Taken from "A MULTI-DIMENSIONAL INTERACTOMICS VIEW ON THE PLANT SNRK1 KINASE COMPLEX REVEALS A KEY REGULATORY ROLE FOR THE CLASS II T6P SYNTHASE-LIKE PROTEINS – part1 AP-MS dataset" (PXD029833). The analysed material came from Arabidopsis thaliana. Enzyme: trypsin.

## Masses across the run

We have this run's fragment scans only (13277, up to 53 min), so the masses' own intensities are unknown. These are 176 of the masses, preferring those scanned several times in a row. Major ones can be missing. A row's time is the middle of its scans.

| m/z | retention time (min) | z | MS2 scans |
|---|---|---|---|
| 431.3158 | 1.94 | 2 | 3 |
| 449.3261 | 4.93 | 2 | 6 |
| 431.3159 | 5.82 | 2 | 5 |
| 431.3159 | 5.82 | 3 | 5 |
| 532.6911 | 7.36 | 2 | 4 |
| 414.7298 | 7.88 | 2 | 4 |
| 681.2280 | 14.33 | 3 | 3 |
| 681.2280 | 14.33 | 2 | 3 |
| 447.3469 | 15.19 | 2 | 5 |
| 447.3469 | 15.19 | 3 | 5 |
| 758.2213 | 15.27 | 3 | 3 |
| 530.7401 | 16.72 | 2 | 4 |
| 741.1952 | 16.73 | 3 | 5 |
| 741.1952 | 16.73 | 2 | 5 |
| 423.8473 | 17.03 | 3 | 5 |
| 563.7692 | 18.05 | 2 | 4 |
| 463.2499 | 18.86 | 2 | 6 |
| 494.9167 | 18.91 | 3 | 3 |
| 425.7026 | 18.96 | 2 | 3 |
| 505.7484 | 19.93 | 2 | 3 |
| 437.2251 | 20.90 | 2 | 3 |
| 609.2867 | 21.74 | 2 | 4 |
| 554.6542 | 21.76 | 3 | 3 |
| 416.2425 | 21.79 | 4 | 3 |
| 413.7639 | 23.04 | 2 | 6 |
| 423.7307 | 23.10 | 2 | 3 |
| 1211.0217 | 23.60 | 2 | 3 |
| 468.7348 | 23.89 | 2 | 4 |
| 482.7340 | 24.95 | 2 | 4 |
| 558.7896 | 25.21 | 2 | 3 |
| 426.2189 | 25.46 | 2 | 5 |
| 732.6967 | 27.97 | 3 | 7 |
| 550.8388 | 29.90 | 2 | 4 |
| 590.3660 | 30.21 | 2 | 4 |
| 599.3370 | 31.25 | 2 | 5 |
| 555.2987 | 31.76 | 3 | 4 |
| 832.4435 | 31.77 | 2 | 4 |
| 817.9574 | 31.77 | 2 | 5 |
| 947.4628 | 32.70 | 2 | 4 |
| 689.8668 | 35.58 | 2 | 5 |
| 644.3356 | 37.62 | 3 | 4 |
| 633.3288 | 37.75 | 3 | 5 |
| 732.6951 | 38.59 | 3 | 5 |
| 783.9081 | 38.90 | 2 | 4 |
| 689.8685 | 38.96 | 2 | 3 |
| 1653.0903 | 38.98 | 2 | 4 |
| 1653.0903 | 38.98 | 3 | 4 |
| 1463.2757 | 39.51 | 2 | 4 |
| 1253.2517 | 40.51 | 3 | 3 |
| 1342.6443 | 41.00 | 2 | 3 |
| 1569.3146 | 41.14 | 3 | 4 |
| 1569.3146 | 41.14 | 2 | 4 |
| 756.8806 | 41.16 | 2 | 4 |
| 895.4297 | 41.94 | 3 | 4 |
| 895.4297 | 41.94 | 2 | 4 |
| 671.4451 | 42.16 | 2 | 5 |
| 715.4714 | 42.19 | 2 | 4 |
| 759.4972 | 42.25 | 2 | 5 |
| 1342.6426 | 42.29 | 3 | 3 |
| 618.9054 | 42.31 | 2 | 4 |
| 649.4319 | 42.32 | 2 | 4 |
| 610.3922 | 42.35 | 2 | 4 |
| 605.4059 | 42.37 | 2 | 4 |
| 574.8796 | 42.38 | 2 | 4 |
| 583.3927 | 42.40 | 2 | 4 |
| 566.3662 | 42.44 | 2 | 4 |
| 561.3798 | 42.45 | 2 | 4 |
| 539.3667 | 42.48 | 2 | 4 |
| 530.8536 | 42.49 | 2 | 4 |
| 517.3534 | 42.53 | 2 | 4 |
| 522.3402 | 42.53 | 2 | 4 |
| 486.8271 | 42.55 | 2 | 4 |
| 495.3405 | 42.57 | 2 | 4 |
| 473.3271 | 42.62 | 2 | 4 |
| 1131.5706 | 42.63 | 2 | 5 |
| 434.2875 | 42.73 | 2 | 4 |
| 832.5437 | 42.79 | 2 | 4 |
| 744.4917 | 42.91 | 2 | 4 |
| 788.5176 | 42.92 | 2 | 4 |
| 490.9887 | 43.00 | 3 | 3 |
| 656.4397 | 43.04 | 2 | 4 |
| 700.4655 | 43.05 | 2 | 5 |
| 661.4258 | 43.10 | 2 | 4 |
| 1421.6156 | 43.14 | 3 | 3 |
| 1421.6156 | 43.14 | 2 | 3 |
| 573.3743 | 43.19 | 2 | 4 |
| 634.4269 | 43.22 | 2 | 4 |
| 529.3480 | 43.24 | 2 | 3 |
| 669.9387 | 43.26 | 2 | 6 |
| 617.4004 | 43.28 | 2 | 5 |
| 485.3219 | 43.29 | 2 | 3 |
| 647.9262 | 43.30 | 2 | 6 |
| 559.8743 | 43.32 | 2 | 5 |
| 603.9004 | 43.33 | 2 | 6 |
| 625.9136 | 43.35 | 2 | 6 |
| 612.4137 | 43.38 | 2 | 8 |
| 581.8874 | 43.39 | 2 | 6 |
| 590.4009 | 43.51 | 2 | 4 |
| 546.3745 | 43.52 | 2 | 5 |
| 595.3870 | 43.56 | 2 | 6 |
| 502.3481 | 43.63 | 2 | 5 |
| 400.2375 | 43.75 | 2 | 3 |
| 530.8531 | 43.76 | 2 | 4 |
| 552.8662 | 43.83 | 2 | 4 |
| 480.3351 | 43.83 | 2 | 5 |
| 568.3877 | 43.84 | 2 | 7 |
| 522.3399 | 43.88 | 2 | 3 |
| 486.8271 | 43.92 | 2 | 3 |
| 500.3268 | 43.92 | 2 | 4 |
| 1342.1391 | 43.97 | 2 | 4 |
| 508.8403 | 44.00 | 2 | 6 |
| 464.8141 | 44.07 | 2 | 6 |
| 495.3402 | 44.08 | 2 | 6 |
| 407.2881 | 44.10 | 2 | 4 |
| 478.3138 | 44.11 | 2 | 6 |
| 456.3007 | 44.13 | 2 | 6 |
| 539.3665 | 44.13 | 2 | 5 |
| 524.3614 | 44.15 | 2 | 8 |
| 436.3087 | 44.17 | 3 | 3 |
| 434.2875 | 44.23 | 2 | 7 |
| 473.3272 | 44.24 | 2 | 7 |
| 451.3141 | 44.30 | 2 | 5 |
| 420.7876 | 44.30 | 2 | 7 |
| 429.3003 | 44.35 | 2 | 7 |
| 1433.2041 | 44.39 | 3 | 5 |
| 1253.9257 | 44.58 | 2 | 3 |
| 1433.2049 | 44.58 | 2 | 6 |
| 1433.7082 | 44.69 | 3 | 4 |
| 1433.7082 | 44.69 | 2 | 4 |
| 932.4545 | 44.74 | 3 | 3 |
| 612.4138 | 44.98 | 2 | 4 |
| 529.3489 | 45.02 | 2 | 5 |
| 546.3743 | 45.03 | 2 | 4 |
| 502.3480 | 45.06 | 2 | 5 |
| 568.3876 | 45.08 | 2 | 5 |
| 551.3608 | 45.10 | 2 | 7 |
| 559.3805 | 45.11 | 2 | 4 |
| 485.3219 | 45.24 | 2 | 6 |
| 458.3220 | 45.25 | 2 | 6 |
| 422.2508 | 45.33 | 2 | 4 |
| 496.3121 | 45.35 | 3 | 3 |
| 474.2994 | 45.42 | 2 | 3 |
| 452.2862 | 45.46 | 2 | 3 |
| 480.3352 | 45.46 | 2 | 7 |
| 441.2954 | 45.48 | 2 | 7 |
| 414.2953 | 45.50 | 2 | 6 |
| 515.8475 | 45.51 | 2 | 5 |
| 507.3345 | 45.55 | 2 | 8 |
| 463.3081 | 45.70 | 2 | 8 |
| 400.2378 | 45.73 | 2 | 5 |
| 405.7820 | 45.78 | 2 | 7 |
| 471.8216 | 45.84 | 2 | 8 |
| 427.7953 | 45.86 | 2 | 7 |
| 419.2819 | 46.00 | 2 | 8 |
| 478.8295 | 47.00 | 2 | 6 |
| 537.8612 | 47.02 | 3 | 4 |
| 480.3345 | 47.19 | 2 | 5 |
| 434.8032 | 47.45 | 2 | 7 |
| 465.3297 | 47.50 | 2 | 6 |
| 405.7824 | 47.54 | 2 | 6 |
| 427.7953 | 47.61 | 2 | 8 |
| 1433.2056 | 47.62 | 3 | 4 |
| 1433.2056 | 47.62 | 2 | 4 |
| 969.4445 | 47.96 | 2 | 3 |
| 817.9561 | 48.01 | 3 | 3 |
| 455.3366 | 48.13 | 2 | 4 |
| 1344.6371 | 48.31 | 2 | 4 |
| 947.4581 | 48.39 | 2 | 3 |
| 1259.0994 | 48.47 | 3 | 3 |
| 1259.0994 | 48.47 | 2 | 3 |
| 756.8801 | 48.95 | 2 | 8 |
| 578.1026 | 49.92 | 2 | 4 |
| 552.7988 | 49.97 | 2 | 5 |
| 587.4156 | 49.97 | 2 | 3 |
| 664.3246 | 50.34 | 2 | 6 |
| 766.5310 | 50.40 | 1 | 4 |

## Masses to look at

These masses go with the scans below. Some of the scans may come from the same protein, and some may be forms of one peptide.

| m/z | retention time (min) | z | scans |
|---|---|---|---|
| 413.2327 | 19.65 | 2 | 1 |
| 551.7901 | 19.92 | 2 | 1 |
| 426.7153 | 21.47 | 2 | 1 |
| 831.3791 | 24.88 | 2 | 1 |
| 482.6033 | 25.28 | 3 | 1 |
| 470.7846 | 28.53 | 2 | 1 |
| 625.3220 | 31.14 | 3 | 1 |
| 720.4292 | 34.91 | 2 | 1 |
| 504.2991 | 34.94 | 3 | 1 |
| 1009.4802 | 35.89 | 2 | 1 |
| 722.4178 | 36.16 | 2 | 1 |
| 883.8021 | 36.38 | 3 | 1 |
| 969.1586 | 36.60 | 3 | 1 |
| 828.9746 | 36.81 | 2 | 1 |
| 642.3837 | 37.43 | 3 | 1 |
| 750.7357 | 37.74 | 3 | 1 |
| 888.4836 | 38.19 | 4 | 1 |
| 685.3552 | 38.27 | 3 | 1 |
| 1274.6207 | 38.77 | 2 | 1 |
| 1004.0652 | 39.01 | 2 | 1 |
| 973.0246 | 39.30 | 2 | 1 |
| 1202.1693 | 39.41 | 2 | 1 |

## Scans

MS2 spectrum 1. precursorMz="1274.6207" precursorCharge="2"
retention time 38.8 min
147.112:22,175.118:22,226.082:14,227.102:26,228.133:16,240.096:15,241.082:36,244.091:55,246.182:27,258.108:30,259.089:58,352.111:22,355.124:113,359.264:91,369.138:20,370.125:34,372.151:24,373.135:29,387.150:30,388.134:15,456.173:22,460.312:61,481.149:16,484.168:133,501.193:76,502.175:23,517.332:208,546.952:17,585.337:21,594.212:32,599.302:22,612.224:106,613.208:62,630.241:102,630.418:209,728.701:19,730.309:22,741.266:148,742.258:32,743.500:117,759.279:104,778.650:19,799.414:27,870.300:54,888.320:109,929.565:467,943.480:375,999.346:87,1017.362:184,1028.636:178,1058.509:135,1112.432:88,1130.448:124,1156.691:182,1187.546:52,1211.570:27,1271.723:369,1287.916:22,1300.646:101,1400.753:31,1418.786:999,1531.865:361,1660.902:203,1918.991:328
Peak assignments:
* 147.112 = y(1)
* 246.182 = y(2)
* 359.264 = y(3)
* 460.312 = y(4)
* 517.332 = y(5)
* 630.418 = y(6)
* 743.500 = y(7)
* 929.565 = y(9)
* 1028.636 = y(10)
* 1156.691 = y(11)
* 1271.723 = y(12)
* 1418.786 = y(13)
* 1531.865 = y(14)
* 1660.902 = y(15)
* 1918.991 = y(17)
* 259.089 = b(2)
* 373.135 = b(3)
* 502.175 = b(4)
* 630.241 = b(5)
* 759.279 = b(6)
* 888.320 = b(7)
* 1017.362 = b(8)
* 1130.448 = b(9)
* 241.082 = b(2)-H2O
* 355.124 = b(3)-H2O
* 484.168 = b(4)-H2O
* 612.224 = b(5)-H2O
* 613.208 = b(5)-NH3
* 741.266 = b(6)-H2O
* 742.258 = b(6)-NH3
* 870.300 = b(7)-H2O
* 999.346 = b(8)-H2O
* 1112.432 = b(9)-H2O
* 226.082 = internal EN-H2O
* 228.133 = internal QV
* 240.096 = internal EQ-H2O
* 244.091 = internal EN
* 258.108 = internal EQ
* 369.138 = internal EQE-H2O
* 370.125 = internal EEE-H2O
* 372.151 = internal NEQ
* 387.150 = internal EQE
* 388.134 = internal EEE
* 501.193 = internal ENEQ
Sequence: EENEQEEEIFDQVGEILGTLVK
Confidence: 99%
Alternatives: nothing close

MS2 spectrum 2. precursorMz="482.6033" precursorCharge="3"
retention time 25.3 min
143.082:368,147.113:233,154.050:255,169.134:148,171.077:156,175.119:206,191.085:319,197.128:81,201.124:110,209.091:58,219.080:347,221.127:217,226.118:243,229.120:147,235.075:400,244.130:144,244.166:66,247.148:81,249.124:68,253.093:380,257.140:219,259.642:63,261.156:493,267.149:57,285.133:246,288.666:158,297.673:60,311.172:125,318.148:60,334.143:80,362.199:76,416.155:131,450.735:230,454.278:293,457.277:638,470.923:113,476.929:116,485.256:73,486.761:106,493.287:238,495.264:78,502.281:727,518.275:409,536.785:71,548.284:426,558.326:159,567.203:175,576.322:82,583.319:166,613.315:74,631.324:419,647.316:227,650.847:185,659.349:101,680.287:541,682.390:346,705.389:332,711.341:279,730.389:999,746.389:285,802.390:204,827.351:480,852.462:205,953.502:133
Peak assignments:
* 147.113 = y(1)
* 261.156 = y(2)
* 457.277 = y(4)
* 558.326 = y(5)
* 705.389 = y(6)
* 852.462 = y(7)
* 953.502 = y(8)
* 659.349 = y(12)^2
* 493.287 = b(5)
* 247.148 = b(5)^2
* 297.673 = b(6)^2
* 495.264 = b(9)^2
* 244.130 = y(2)-NH3
* 536.785 = y(9)-H2O^2
* 576.322 = b(6)-H2O
* 288.666 = b(6)-H2O^2
* 362.199 = b(7)-H2O^2
* 476.929 = precursor-NH3^3
* 311.172 = internal PVN
Sequence: KGVAHTFFTPVNK
Confidence: 99%
Alternatives: nothing close

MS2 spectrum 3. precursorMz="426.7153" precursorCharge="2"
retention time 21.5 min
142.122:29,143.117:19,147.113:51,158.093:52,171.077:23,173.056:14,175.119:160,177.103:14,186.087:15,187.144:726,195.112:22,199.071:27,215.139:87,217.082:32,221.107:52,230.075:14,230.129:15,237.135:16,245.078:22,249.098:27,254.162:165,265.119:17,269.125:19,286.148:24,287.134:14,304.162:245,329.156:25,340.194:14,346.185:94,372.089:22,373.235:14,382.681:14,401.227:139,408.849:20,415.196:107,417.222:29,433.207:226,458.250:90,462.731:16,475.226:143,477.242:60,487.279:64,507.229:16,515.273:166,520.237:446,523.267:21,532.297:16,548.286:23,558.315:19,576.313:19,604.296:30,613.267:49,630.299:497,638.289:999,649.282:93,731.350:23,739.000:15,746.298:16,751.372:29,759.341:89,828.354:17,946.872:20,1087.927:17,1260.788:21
Peak assignments:
* 175.119 = y(1)
* 346.185 = y(3)
* 475.226 = y(4)
* 638.289 = y(5)
* 751.372 = y(6)
* 215.139 = b(2)
* 158.093 = y(1)-NH3
* 329.156 = y(3)-NH3
* 187.144 = a(2)
* 520.237 = internal IYEN
Sequence: TIYENGR
Confidence: 80%
Alternatives: nothing close

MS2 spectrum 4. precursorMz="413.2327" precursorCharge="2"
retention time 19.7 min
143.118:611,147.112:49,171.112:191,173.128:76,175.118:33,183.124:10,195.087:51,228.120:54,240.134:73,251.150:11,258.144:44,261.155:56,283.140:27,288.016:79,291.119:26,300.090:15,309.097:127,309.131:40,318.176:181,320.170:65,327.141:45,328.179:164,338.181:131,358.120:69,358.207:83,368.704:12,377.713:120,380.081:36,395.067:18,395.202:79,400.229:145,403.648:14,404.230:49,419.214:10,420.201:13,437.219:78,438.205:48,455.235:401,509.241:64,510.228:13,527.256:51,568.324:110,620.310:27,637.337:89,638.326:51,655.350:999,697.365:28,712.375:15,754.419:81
Peak assignments:
* 147.112 = y(1)
* 261.155 = y(2)
* 318.176 = y(3)
* 455.235 = y(4)
* 228.120 = y(4)^2
* 568.324 = y(5)
* 655.350 = y(6)
* 328.179 = y(6)^2
* 754.419 = y(7)
* 377.713 = y(7)^2
* 171.112 = b(2)
* 258.144 = b(3)
* 438.205 = y(4)-NH3
* 637.337 = y(6)-H2O
* 638.326 = y(6)-NH3
* 368.704 = y(7)-H2O^2
* 240.134 = b(3)-H2O
* 143.118 = a(2)
* 404.230 = precursor-H2O^2
* 195.087 = internal HG
* 251.150 = internal IH
* 309.131 = internal HGN
* 320.170 = internal SIH-H2O
* 338.181 = internal SIH
* 395.202 = internal SIHG
Sequence: AVSIHGNK
Confidence: 99%
Alternatives: nothing close

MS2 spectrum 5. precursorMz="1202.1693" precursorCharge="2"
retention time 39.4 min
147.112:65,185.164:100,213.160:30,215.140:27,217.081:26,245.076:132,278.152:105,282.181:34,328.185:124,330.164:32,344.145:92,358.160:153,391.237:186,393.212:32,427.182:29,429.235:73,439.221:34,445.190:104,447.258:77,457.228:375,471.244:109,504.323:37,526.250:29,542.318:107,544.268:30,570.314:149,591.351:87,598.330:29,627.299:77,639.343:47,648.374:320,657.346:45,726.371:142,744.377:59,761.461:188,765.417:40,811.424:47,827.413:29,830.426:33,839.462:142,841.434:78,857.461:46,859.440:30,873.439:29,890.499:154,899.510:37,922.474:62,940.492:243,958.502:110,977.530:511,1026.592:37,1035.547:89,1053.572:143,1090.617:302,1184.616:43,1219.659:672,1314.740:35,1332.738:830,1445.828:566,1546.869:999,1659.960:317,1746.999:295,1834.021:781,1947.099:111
Peak assignments:
* 147.112 = y(1)
* 278.152 = y(2)
* 391.237 = y(3)
* 504.323 = y(4)
* 591.351 = y(5)
* 648.374 = y(6)
* 761.461 = y(7)
* 890.499 = y(8)
* 977.530 = y(9)
* 1090.617 = y(10)
* 1219.659 = y(11)
* 1332.738 = y(12)
* 1445.828 = y(13)
* 1546.869 = y(14)
* 1659.960 = y(15)
* 1746.999 = y(16)
* 1834.021 = y(17)
* 1947.099 = y(18)
* 213.160 = b(2)
* 328.185 = b(3)
* 457.228 = b(4)
* 570.314 = b(5)
* 657.346 = b(6)
* 744.377 = b(7)
* 857.461 = b(8)
* 958.502 = b(9)
* 1314.740 = y(12)-H2O
* 765.417 = y(14)-NH3^2
* 439.221 = b(4)-H2O
* 639.343 = b(6)-H2O
* 726.371 = b(7)-H2O
* 940.492 = b(9)-H2O
* 1053.572 = b(10)-H2O
* 185.164 = a(2)
* 429.235 = a(4)
* 542.318 = a(5)
* 215.140 = internal LT
* 217.081 = internal SE
* 245.076 = internal DE
* 330.164 = internal EIS
* 344.145 = internal VDE
* 358.160 = internal DEI
* 445.190 = internal DEIS
Sequence: LVDEISSLTLLEISELGSIIMK
Confidence: 99%
Alternatives: nothing close

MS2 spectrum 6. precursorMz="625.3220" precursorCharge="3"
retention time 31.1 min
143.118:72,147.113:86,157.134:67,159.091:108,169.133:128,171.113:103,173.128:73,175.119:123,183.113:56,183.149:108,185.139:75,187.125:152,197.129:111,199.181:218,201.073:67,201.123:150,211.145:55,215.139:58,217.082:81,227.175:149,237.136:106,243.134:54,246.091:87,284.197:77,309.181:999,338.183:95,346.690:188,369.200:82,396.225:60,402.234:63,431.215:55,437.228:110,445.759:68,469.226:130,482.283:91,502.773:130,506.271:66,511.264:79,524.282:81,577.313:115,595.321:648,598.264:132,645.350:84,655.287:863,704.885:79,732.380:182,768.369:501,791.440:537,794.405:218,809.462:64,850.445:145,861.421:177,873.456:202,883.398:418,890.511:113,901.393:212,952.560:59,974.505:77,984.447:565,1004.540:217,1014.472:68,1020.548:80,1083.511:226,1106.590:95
Peak assignments:
* 175.119 = y(1)
* 469.226 = y(3)
* 598.264 = y(4)
* 655.287 = y(5)
* 768.369 = y(6)
* 883.398 = y(7)
* 984.447 = y(8)
* 1083.511 = y(9)
* 237.136 = b(2)
* 338.183 = b(3)
* 524.282 = b(5)
* 595.321 = b(6)
* 346.690 = b(7)^2
* 791.440 = b(8)
* 396.225 = b(8)^2
* 890.511 = b(9)
* 445.759 = b(9)^2
* 1106.590 = b(11)
* 506.271 = b(5)-H2O
* 577.313 = b(6)-H2O
* 143.118 = internal VA-CO
* 169.133 = internal PV-CO
* 171.113 = internal VA
* 173.128 = internal VT-CO
* 183.113 = internal VT-H2O
* 197.129 = internal PV
* 201.123 = internal VT
* 217.082 = internal TD
Sequence: VHTSVAPVVTDLGEMYR
Confidence: 99%
Alternatives: nothing close

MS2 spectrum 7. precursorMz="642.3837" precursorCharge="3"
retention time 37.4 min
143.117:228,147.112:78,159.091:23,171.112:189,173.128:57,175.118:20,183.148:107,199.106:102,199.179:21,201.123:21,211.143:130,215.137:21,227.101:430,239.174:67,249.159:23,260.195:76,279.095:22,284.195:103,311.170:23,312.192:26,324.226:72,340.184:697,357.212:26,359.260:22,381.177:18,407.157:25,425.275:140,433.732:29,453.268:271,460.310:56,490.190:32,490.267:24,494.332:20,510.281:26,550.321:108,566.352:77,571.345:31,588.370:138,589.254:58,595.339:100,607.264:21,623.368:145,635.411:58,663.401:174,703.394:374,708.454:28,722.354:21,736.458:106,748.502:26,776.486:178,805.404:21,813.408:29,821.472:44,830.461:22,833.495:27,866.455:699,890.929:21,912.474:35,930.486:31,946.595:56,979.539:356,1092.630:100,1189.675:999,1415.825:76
Peak assignments:
* 147.112 = y(1)
* 260.195 = y(2)
* 359.260 = y(3)
* 460.310 = y(4)
* 588.370 = y(5)
* 703.394 = y(6)
* 866.455 = y(7)
* 433.732 = y(7)^2
* 979.539 = y(8)
* 490.267 = y(8)^2
* 1092.630 = y(9)
* 1189.675 = y(10)
* 595.339 = y(10)^2
* 821.472 = y(14)^2
* 171.112 = b(2)
* 284.195 = b(3)
* 623.368 = b(6)
* 736.458 = b(7)
* 946.595 = b(9)
* 571.345 = y(5)-NH3
* 143.117 = a(2)
* 173.128 = internal TV-CO
* 183.148 = internal LP-CO
* 199.106 = internal PE-CO
* 201.123 = internal TV
* 211.143 = internal LP
* 227.101 = internal PE
* 279.095 = internal YD
* 324.226 = internal LLP
* 340.184 = internal LPE
* 453.268 = internal LLPE
* 550.321 = internal PELLP
* 663.401 = internal PELLPL
Sequence: GLLPELLPLLYDQTVIK
Confidence: 99%
Alternatives: nothing close

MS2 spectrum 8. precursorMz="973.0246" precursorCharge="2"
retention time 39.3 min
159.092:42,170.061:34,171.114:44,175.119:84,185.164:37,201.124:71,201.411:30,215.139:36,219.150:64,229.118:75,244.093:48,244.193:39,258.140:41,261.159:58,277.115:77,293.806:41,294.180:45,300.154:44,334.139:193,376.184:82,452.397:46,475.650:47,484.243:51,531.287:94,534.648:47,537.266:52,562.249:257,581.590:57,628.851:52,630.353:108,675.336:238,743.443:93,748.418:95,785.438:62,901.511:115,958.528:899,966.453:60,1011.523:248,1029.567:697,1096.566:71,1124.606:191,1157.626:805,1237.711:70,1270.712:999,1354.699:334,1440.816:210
Peak assignments:
* 175.119 = y(1)
* 531.287 = y(4)
* 630.353 = y(5)
* 743.443 = y(6)
* 901.511 = y(8)
* 958.528 = y(9)
* 1029.567 = y(10)
* 1157.626 = y(11)
* 1270.712 = y(12)
* 1440.816 = y(14)
* 785.438 = y(15)^2
* 229.118 = b(2)
* 376.184 = b(3)
* 562.249 = b(5)
* 675.336 = b(6)
* 201.124 = a(2)
* 171.114 = internal GI
* 244.093 = internal EN
* 261.159 = internal LF
* 277.115 = internal FE
* 300.154 = internal EGI
* 334.139 = internal FEG
Sequence: DLFEGILQAGSAIVENLR
Confidence: 99%
Alternatives: nothing close

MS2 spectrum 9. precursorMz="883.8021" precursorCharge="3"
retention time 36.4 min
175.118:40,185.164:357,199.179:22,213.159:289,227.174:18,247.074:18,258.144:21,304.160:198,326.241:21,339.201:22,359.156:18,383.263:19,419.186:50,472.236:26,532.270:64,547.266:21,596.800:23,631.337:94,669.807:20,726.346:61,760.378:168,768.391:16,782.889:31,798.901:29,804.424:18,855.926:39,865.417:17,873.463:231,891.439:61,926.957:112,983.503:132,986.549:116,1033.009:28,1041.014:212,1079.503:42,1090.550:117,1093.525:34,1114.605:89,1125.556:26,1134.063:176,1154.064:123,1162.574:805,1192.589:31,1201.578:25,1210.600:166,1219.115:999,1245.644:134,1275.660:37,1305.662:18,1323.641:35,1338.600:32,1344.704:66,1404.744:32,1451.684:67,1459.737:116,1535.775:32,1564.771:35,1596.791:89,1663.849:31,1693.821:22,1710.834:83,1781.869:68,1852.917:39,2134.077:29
Peak assignments:
* 175.118 = y(1)
* 304.160 = y(2)
* 419.186 = y(3)
* 532.270 = y(4)
* 631.337 = y(5)
* 760.378 = y(6)
* 873.463 = y(7)
* 986.549 = y(8)
* 1114.605 = y(9)
* 1245.644 = y(10)
* 1344.704 = y(11)
* 1459.737 = y(12)
* 1596.791 = y(13)
* 798.901 = y(13)^2
* 1710.834 = y(14)
* 855.926 = y(14)^2
* 1781.869 = y(15)
* 891.439 = y(15)^2
* 1852.917 = y(16)
* 926.957 = y(16)^2
* 983.503 = y(17)^2
* 1041.014 = y(18)^2
* 1090.550 = y(19)^2
* 1134.063 = y(20)^2
* 1162.574 = y(21)^2
* 1219.115 = y(22)^2
* 1275.660 = y(23)^2
* 213.159 = b(2)
* 326.241 = b(3)
* 383.263 = b(4)
* 1305.662 = b(13)
* 1404.744 = b(14)
* 1535.775 = b(15)
* 768.391 = b(15)^2
* 1663.849 = b(16)
* 1693.821 = y(14)-NH3
* 1125.556 = y(20)-NH3^2
* 1154.064 = y(21)-NH3^2
* 1210.600 = y(22)-NH3^2
* 185.164 = a(2)
* 199.179 = internal II-CO
* 227.174 = internal II
* 258.144 = internal IGS
* 359.156 = internal GSVD
Sequence: VIIGSVDLAANHDVMQIIEVLDER
Confidence: 99%
Alternatives: nothing close

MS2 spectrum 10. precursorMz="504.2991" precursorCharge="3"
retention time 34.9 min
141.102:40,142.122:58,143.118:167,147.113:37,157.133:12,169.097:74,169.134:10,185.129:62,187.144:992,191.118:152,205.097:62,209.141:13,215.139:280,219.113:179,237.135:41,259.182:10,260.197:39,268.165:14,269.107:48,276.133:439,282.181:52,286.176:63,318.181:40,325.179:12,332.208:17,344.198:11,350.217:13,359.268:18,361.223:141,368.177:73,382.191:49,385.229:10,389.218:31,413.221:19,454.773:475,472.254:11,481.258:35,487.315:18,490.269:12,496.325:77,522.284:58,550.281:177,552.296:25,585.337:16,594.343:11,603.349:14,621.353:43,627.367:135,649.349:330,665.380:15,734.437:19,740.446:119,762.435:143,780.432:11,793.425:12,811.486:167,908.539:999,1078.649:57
Peak assignments:
* 147.113 = y(1)
* 260.197 = y(2)
* 359.268 = y(3)
* 496.325 = y(4)
* 627.367 = y(5)
* 740.446 = y(6)
* 811.486 = y(7)
* 908.539 = y(8)
* 454.773 = y(8)^2
* 1078.649 = y(10)
* 215.139 = b(2)
* 286.176 = b(3)
* 490.269 = b(5)
* 603.349 = b(6)
* 268.165 = b(3)-H2O
* 472.254 = b(5)-H2O
* 585.337 = b(6)-H2O
* 187.144 = a(2)
* 141.102 = internal PA-CO
* 157.133 = internal LA-CO
* 169.097 = internal PA
* 185.129 = internal LA
* 191.118 = internal AF-CO
* 205.097 = internal FG
* 209.141 = internal HV-CO
* 219.113 = internal AF
* 237.135 = internal HV
* 269.107 = internal MH
* 276.133 = internal AFG
* 282.181 = internal IPA
* 318.181 = internal FGI
* 350.217 = internal HVL
* 368.177 = internal MHV
* 382.191 = internal IMH
* 389.218 = internal LAFG
* 413.221 = internal PAIM
* 481.258 = internal IMHV
* 550.281 = internal PAIMH
* 649.349 = internal PAIMHV
Sequence: TLAFGIPAIMHVLK
Confidence: 99%
Alternatives: nothing close

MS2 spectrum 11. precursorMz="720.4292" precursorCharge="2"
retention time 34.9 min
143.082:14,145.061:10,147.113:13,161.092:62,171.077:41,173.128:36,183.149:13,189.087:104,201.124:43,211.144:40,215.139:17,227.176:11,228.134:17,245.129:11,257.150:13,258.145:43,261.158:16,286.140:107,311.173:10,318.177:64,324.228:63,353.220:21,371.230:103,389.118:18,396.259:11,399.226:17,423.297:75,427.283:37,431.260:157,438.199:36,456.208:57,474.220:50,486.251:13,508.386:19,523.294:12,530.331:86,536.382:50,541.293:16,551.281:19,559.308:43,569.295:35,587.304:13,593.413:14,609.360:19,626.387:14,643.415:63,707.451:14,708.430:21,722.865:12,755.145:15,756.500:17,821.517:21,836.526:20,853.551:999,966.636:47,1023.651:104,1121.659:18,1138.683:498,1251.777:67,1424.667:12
Peak assignments:
* 147.113 = y(1)
* 261.158 = y(2)
* 318.177 = y(3)
* 431.260 = y(4)
* 530.331 = y(5)
* 643.415 = y(6)
* 756.500 = y(7)
* 853.551 = y(8)
* 427.283 = y(8)^2
* 966.636 = y(9)
* 1023.651 = y(10)
* 1138.683 = y(11)
* 1251.777 = y(12)
* 626.387 = y(12)^2
* 189.087 = b(2)
* 474.220 = b(5)
* 587.304 = b(6)
* 836.526 = y(8)-NH3
* 1121.659 = y(11)-NH3
* 171.077 = b(2)-H2O
* 456.208 = b(5)-H2O
* 569.295 = b(6)-H2O
* 161.092 = a(2)
* 559.308 = a(6)
* 173.128 = internal SL-CO
* 183.149 = internal IP-CO
* 201.124 = internal SL
* 211.144 = internal IP
* 227.176 = internal LL
* 286.140 = internal LN[Deamidated]G
* 324.228 = internal IPL
* 399.226 = internal LN[Deamidated]GI
* 423.297 = internal PLLV
* 536.382 = internal PLLVL
Sequence: TSLN[Deamidated]GIPLLVLGNK
Confidence: 99%
Alternatives: nothing close

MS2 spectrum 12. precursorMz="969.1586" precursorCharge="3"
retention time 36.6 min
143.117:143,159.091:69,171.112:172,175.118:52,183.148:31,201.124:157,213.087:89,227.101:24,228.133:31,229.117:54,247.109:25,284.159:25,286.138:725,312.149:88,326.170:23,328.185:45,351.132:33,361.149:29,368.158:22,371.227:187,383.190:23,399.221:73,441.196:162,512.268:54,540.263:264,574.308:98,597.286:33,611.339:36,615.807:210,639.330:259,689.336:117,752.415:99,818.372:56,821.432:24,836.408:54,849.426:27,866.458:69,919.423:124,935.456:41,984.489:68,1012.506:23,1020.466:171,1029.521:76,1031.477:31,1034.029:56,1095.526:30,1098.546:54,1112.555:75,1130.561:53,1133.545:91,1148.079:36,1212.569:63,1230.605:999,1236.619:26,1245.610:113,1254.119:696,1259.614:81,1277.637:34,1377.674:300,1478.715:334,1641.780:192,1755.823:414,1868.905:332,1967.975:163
Peak assignments:
* 175.118 = y(1)
* 574.308 = y(4)
* 689.336 = y(5)
* 818.372 = y(6)
* 919.423 = y(7)
* 1020.466 = y(8)
* 1133.545 = y(9)
* 1230.605 = y(10)
* 615.807 = y(10)^2
* 1377.674 = y(11)
* 1478.715 = y(12)
* 1641.780 = y(13)
* 1755.823 = y(14)
* 1868.905 = y(15)
* 1967.975 = y(16)
* 984.489 = y(16)^2
* 1034.029 = y(17)^2
* 1098.546 = y(18)^2
* 1148.079 = y(19)^2
* 1254.119 = y(21)^2
* 171.112 = b(2)
* 286.138 = b(3)
* 399.221 = b(4)
* 1245.610 = y(21)-NH3^2
* 143.117 = a(2)
* 371.227 = a(4)
* 201.124 = internal LD-CO
* 213.087 = internal PD
* 228.133 = internal IN
* 229.117 = internal LD
* 326.170 = internal DIP
* 328.185 = internal VEV
* 441.196 = internal DIPD
* 540.263 = internal PDVEV
* 639.330 = internal PDVEVV
Sequence: GLDIPDVEVVINYTFPLTTEDYVHR
Confidence: 99%
Alternatives: nothing close

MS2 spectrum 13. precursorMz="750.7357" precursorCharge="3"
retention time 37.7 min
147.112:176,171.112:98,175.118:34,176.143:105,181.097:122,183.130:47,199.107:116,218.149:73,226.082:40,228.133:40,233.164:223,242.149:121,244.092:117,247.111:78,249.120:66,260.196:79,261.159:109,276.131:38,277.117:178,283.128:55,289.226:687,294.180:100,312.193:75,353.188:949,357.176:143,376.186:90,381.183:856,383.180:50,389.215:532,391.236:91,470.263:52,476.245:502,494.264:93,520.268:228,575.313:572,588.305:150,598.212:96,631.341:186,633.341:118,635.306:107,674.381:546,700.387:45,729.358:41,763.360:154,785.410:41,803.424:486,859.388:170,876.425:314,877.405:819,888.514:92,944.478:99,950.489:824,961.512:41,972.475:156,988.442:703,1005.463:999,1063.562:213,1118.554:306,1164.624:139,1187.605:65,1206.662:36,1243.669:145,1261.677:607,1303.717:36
Peak assignments:
* 147.112 = y(1)
* 218.149 = y(2)
* 476.245 = y(5)
* 575.313 = y(6)
* 674.381 = y(7)
* 803.424 = y(8)
* 950.489 = y(9)
* 1164.624 = y(11)
* 1261.677 = y(12)
* 631.341 = y(12)^2
* 261.159 = b(2)
* 389.215 = b(3)
* 633.341 = b(5)
* 876.425 = b(7)
* 1187.605 = b(10)
* 785.410 = y(8)-H2O
* 1243.669 = y(12)-H2O
* 972.475 = b(8)-NH3
* 233.164 = a(2)
* 171.112 = internal PT-CO
* 181.097 = internal PT-H2O
* 199.107 = internal PT
* 226.082 = internal NE-H2O
* 228.133 = internal IN
* 244.092 = internal NE
* 276.131 = internal FQ
* 277.117 = internal FE
* 294.180 = internal LPT-H2O
* 312.193 = internal LPT
* 357.176 = internal INE
* 376.186 = internal FEV
* 470.263 = internal INEL
* 588.305 = internal PTIFE
Sequence: LFQMINELPTIFEVVSGNAK
Confidence: 99%
Alternatives: nothing close

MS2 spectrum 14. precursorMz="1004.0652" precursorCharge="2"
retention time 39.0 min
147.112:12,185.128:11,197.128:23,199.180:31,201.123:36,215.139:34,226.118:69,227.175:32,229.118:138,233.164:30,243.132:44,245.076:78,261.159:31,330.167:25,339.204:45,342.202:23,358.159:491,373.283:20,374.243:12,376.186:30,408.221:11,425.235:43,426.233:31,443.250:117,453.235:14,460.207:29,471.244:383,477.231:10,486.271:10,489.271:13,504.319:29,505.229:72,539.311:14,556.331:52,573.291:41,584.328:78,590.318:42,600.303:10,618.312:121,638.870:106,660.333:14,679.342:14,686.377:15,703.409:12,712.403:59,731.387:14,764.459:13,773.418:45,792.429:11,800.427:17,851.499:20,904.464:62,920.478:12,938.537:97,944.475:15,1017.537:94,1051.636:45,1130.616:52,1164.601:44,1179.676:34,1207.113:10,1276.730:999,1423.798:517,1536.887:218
Peak assignments:
* 147.112 = y(1)
* 373.283 = y(3)
* 504.319 = y(4)
* 851.499 = y(7)
* 938.537 = y(8)
* 1179.676 = y(10)
* 1276.730 = y(11)
* 638.870 = y(11)^2
* 1423.798 = y(12)
* 712.403 = y(12)^2
* 1536.887 = y(13)
* 229.118 = b(2)
* 358.159 = b(3)
* 471.244 = b(4)
* 584.328 = b(5)
* 453.235 = b(4)-H2O
* 201.123 = a(2)
* 330.167 = a(3)
* 443.250 = a(4)
* 556.331 = a(5)
* 199.180 = internal II-CO
* 215.139 = internal EI-CO
* 226.118 = internal PQ
* 227.175 = internal II
* 233.164 = internal IF-CO
* 243.132 = internal EI
* 245.076 = internal DE
* 261.159 = internal IF
* 339.204 = internal PQI
* 374.243 = internal IIF
* 426.233 = internal PQIS
* 486.271 = internal IFPQ
* 660.333 = internal PQISSF
Sequence: LDEIIFPQISSFLMLIK
Confidence: 99%
Alternatives: nothing close

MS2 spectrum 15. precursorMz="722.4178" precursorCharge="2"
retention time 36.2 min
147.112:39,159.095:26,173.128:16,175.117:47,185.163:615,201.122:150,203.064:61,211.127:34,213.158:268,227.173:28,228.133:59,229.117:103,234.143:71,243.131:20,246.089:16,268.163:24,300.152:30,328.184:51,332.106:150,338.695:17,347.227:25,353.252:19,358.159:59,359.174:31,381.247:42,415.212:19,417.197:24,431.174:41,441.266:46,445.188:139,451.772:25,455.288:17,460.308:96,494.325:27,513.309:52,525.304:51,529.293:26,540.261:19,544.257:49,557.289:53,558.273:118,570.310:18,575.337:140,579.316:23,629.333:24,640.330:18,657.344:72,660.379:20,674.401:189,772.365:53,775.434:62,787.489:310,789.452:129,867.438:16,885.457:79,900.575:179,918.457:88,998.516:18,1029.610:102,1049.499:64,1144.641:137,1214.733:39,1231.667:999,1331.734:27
Peak assignments:
* 147.112 = y(1)
* 234.143 = y(2)
* 347.227 = y(3)
* 460.308 = y(4)
* 575.337 = y(5)
* 674.401 = y(6)
* 787.489 = y(7)
* 900.575 = y(8)
* 1029.610 = y(9)
* 1144.641 = y(10)
* 1231.667 = y(11)
* 213.158 = b(2)
* 415.212 = b(4)
* 544.257 = b(5)
* 657.344 = b(6)
* 185.163 = a(2)
* 173.128 = internal LS-CO
* 201.122 = internal LS
* 203.064 = internal SD
* 227.173 = internal II
* 229.117 = internal DL
* 243.131 = internal EI
* 328.184 = internal IVD
* 332.106 = internal SDE
* 358.159 = internal DEI
* 431.174 = internal VSDE
* 441.266 = internal IIVD
* 445.188 = internal SDEI
Sequence: LVSDEIIVDLLSK
Confidence: 99%
Alternatives: nothing close

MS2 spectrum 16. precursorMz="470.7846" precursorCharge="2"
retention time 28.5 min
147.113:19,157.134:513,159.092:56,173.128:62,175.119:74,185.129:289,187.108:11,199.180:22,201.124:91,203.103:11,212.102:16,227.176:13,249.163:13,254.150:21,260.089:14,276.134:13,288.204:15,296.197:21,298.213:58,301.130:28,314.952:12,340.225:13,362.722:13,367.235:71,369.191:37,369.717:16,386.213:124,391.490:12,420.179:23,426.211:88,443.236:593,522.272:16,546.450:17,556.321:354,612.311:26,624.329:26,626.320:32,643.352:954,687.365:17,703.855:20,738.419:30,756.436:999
Peak assignments:
* 175.119 = y(1)
* 386.213 = y(3)
* 443.236 = y(4)
* 556.321 = y(5)
* 643.352 = y(6)
* 756.436 = y(7)
* 185.129 = b(2)
* 298.213 = b(3)
* 369.191 = y(3)-NH3
* 426.211 = y(4)-NH3
* 626.320 = y(6)-NH3
* 738.419 = y(7)-H2O
* 369.717 = y(7)-H2O^2
* 367.235 = b(4)-H2O
* 157.134 = a(2)
* 173.128 = internal LS-CO
* 199.180 = internal IL-CO
* 201.124 = internal LS
* 212.102 = internal PN
* 227.176 = internal IL
Sequence: AILSLGPNR
Confidence: 99%
Alternatives: nothing close

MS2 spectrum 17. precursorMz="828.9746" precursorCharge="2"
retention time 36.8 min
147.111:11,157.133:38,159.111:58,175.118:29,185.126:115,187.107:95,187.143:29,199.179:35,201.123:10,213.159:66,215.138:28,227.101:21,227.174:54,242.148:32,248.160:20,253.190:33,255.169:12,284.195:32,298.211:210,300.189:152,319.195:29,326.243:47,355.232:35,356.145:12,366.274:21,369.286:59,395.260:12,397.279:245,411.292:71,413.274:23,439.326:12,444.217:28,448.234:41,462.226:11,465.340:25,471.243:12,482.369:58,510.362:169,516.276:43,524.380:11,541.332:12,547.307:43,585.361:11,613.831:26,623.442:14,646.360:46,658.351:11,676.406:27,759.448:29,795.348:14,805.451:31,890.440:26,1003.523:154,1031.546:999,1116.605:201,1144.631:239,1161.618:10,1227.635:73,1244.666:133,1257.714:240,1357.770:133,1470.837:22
Peak assignments:
* 147.111 = y(1)
* 248.160 = y(2)
* 319.195 = y(3)
* 448.234 = y(4)
* 547.307 = y(5)
* 759.448 = y(7)
* 1003.523 = y(9)
* 1116.605 = y(10)
* 1244.666 = y(11)
* 1357.770 = y(12)
* 1470.837 = y(13)
* 187.107 = b(2)
* 300.189 = b(3)
* 413.274 = b(4)
* 541.332 = b(5)
* 1227.635 = y(11)-NH3
* 613.831 = y(11)-H2O^2
* 395.260 = b(4)-H2O
* 159.111 = a(2)
* 326.243 = internal VLL
* 355.232 = internal LLQ
* 471.243 = internal IDEL
Sequence: SVLLQIDELVVEATK
Confidence: 99%
Alternatives: nothing close
Apparently also in the isolation window: ALLVLIPEELQFIR/2 at m/z 827.50, with y(1) 175.118, b(2) 185.126, b(3) 298.211, b(4) 397.279, b(5) 510.362, b(6) 623.442, y(5) 676.406, y(6) 805.451, y(8) 1031.546, y(9) 1144.631, y(10) 1257.714

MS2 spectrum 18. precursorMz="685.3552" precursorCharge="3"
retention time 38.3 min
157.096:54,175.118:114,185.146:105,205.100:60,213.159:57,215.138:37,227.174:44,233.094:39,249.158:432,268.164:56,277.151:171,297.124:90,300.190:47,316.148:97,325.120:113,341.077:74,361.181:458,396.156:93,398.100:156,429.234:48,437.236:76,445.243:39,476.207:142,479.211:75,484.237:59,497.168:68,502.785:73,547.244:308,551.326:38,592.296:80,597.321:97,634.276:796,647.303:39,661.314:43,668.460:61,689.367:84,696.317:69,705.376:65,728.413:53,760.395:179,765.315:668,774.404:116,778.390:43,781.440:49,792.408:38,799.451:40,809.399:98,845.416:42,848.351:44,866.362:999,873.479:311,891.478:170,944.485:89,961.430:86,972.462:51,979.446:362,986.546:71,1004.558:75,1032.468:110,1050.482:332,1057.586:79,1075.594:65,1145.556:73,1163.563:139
Peak assignments:
* 175.118 = y(1)
* 361.181 = y(3)
* 476.207 = y(4)
* 547.244 = y(5)
* 634.276 = y(6)
* 765.315 = y(7)
* 866.362 = y(8)
* 979.446 = y(9)
* 1050.482 = y(10)
* 1163.563 = y(11)
* 277.151 = b(2)
* 479.211 = b(4)
* 592.296 = b(5)
* 705.376 = b(6)
* 792.408 = b(7)
* 891.478 = b(8)
* 1004.558 = b(9)
* 1075.594 = b(10)
* 848.351 = y(8)-H2O
* 961.430 = y(9)-H2O
* 1032.468 = y(10)-H2O
* 1145.556 = y(11)-H2O
* 774.404 = b(7)-H2O
* 986.546 = b(9)-H2O
* 1057.586 = b(10)-H2O
* 249.158 = a(2)
* 205.100 = internal TM-CO
* 213.159 = internal VL
* 215.138 = internal LT
* 227.174 = internal IL
* 233.094 = internal TM
* 300.190 = internal LSV
* 316.148 = internal LSD
* 429.234 = internal LSDI
Sequence: YLSDILSVLALTMSADGER
Confidence: 99%
Alternatives: nothing close

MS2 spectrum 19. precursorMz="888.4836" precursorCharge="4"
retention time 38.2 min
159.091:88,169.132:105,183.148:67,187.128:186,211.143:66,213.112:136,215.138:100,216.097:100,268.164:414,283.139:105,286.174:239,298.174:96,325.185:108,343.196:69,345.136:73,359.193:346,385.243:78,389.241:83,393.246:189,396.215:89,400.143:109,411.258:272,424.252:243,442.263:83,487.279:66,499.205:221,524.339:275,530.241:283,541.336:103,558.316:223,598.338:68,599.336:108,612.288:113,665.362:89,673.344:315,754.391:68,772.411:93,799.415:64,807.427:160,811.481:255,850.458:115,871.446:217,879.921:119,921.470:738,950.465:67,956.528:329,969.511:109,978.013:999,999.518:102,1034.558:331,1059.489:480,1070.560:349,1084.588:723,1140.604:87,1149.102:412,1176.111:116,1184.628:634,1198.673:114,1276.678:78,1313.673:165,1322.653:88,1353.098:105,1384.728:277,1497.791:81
Peak assignments:
* 359.193 = y(3)
* 487.279 = y(4)
* 558.316 = y(5)
* 673.344 = y(6)
* 772.411 = y(7)
* 956.528 = y(9)
* 1198.673 = y(11)
* 1313.673 = y(12)
* 1384.728 = y(13)
* 1497.791 = y(14)
* 921.470 = y(17)^2
* 978.013 = y(18)^2
* 1034.558 = y(19)^2
* 1149.102 = y(21)^2
* 1184.628 = y(22)^2
* 1276.678 = y(24)^2
* 286.174 = b(3)
* 385.243 = b(4)
* 442.263 = b(5)
* 541.336 = b(6)
* 811.481 = b(9)
* 999.518 = b(11)
* 1070.560 = b(12)
* 754.391 = y(7)-H2O
* 969.511 = y(18)-NH3^2
* 1140.604 = y(21)-NH3^2
* 1176.111 = y(22)-NH3^2
* 268.164 = b(3)-H2O
* 424.252 = b(5)-H2O
* 850.458 = b(10)-H2O
* 215.138 = internal TI
* 325.185 = internal QTI-H2O
* 343.196 = internal QTI
* 345.136 = internal TQD
Sequence: VSVVGVGNVGMAIAQTILTQDLADEIALVDAKPDK
Confidence: 99%
Alternatives: nothing close

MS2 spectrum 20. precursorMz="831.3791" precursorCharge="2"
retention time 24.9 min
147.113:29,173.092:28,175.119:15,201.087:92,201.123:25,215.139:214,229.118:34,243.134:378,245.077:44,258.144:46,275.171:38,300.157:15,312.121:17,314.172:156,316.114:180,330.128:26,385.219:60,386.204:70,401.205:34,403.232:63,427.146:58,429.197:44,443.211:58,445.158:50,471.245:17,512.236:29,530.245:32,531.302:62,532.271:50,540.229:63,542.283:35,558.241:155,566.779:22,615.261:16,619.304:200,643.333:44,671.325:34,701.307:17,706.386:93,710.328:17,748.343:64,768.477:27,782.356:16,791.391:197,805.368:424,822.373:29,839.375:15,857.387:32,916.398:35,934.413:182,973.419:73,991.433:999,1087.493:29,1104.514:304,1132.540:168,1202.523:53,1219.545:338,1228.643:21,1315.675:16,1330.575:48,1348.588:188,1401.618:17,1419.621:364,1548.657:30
Peak assignments:
* 147.113 = y(1)
* 275.171 = y(2)
* 403.232 = y(3)
* 532.271 = y(4)
* 619.304 = y(5)
* 748.343 = y(6)
* 805.368 = y(7)
* 934.413 = y(8)
* 991.433 = y(9)
* 1104.514 = y(10)
* 1219.545 = y(11)
* 1348.588 = y(12)
* 1419.621 = y(13)
* 1548.657 = y(14)
* 243.134 = b(2)
* 314.172 = b(3)
* 443.211 = b(4)
* 558.241 = b(5)
* 671.325 = b(6)
* 857.387 = b(8)
* 258.144 = y(2)-NH3
* 385.219 = y(3)-H2O
* 386.204 = y(3)-NH3
* 916.398 = y(8)-H2O
* 973.419 = y(9)-H2O
* 1087.493 = y(10)-NH3
* 1202.523 = y(11)-NH3
* 1330.575 = y(12)-H2O
* 1401.618 = y(13)-H2O
* 701.307 = y(13)-H2O^2
* 540.229 = b(5)-H2O
* 839.375 = b(8)-H2O
* 215.139 = a(2)
* 530.245 = a(5)
* 643.333 = a(6)
* 822.373 = precursor-H2O^2
* 173.092 = internal EA-CO
* 201.087 = internal EA
* 201.123 = internal DL-CO
* 229.118 = internal DL
* 245.077 = internal ED
* 300.157 = internal LGE
* 312.121 = internal EAE-H2O
* 316.114 = internal AED
* 330.128 = internal EAE
* 429.197 = internal AEDL
* 445.158 = internal EAED
Sequence: LEAEDLGEGESEQQK
Confidence: 99%
Alternatives: nothing close

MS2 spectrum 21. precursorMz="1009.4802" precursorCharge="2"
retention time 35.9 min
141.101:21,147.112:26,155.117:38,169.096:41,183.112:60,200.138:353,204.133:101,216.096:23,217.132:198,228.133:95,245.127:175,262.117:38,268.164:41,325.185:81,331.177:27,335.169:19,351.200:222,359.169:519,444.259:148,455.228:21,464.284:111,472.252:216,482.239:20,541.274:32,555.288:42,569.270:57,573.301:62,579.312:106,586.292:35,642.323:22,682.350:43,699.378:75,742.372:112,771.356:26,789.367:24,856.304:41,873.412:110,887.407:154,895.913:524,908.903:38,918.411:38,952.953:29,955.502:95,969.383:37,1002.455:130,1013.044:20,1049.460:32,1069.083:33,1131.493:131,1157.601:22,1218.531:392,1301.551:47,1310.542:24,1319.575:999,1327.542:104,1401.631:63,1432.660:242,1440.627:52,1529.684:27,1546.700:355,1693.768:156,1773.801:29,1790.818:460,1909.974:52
Peak assignments:
* 147.112 = y(1)
* 204.133 = y(2)
* 351.200 = y(3)
* 464.284 = y(4)
* 579.312 = y(5)
* 742.372 = y(6)
* 873.412 = y(7)
* 1002.455 = y(8)
* 1131.493 = y(9)
* 1218.531 = y(10)
* 1319.575 = y(11)
* 1432.660 = y(12)
* 1546.700 = y(13)
* 1693.768 = y(14)
* 1790.818 = y(15)
* 895.913 = y(15)^2
* 228.133 = b(2)
* 325.185 = b(3)
* 472.252 = b(4)
* 586.292 = b(5)
* 699.378 = b(6)
* 1529.684 = y(13)-NH3
* 1773.801 = y(15)-NH3
* 887.407 = y(15)-NH3^2
* 455.228 = b(4)-NH3
* 569.270 = b(5)-NH3
* 682.350 = b(6)-NH3
* 200.138 = a(2)
* 444.259 = a(4)
* 217.132 = internal PF-CO
* 245.127 = internal PF
* 262.117 = internal FN
* 359.169 = internal PFN
* 573.301 = internal PFNIT
Sequence: NLPFNITSEEMYDIFGK
Confidence: 99%
Alternatives: nothing close

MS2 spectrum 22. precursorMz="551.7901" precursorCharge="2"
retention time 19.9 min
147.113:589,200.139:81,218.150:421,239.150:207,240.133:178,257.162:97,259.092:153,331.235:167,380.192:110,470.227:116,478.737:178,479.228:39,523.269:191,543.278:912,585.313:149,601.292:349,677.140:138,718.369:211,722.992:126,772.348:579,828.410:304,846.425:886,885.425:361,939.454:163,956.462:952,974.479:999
Peak assignments:
* 147.113 = y(1)
* 218.150 = y(2)
* 331.235 = y(3)
* 718.369 = y(6)
* 846.425 = y(7)
* 974.479 = y(8)
* 257.162 = b(2)
* 772.348 = b(6)
* 885.425 = b(7)
* 956.462 = b(8)
* 478.737 = b(8)^2
* 200.139 = y(2)-H2O
* 828.410 = y(7)-H2O
* 479.228 = y(8)-NH3^2
* 239.150 = b(2)-H2O
* 240.133 = b(2)-NH3
* 939.454 = b(8)-NH3
* 470.227 = b(8)-NH3^2
* 543.278 = precursor-NH3^2
* 259.092 = internal EE
Sequence: KQQEEELAK
Confidence: 99%
Alternatives: nothing close

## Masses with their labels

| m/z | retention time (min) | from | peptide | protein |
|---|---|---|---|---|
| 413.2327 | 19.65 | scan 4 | AVSIHGNK | RH5 |
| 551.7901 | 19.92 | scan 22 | KQQEEELAK | RPN3A (or a close relative) |
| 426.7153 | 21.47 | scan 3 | TIYENGR (uncertain) | DUF7725 domain-containing protein (A0A654GAV0), if the peptide is right |
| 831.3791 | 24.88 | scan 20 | LEAEDLGEGESEQQK | RH5 |
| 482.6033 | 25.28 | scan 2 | KGVAHTFFTPVNK | a variant or close relative of RH5 |
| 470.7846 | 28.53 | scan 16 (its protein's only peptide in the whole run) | AILSLGPNR | polynucleotide adenylyltransferase (Q9FHZ9) (rests on one peptide) |
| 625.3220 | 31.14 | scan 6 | VHTSVAPVVTDLGEMYR | SEC24A |
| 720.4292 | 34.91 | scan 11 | TSLN[Deamidated]GIPLLVLGNK | ARL8A (or a close relative) |
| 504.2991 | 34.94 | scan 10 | TLAFGIPAIMHVLK | RH5 |
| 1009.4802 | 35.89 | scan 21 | NLPFNITSEEMYDIFGK | At5g12190 |
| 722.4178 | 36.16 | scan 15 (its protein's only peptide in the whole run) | LVSDEIIVDLLSK | ADK (rests on one peptide) |
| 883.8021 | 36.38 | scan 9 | VIIGSVDLAANHDVMQIIEVLDER | RH5 |
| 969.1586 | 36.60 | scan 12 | GLDIPDVEVVINYTFPLTTEDYVHR | RH5 |
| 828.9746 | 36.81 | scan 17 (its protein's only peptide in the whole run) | SVLLQIDELVVEATK | Uncharacterized protein AT4g12540 (Q9SU31) (rests on one peptide) |
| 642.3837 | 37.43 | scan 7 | GLLPELLPLLYDQTVIK | CAND1 |
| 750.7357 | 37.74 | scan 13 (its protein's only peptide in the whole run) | LFQMINELPTIFEVVSGNAK | AL6 (rests on one peptide) |
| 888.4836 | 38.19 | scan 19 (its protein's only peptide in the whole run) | VSVVGVGNVGMAIAQTILTQDLADEIALVDAKPDK | L-lactate dehydrogenase (Q8LBD5) (rests on one peptide) |
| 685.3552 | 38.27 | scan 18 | YLSDILSVLALTMSADGER | RPN1A |
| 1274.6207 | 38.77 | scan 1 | EENEQEEEIFDQVGEILGTLVK | Emb2734 (A0A178UQ41) |
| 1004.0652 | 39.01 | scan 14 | LDEIIFPQISSFLMLIK | CAND1 |
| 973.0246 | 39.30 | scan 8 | DLFEGILQAGSAIVENLR | ACC2 |
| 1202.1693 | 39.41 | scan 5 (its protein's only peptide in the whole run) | LVDEISSLTLLEISELGSIIMK | hypothetical protein (A0A7G2E5D7) (rests on one peptide) |

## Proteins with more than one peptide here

- Scans 2, 4, 9, 10, 12 and 20: 6 peptides of DEAD-box ATP-dependent RNA helicase 5 (RH5, Q9C551) or of its close relatives.
- Scans 7 and 14: 2 peptides of Cullin-associated NEDD8-dissociated protein 1 (CAND1, Q8L5Y6). These scans cover residues 1000-1016 and 1043-1059 of its 1219 residues.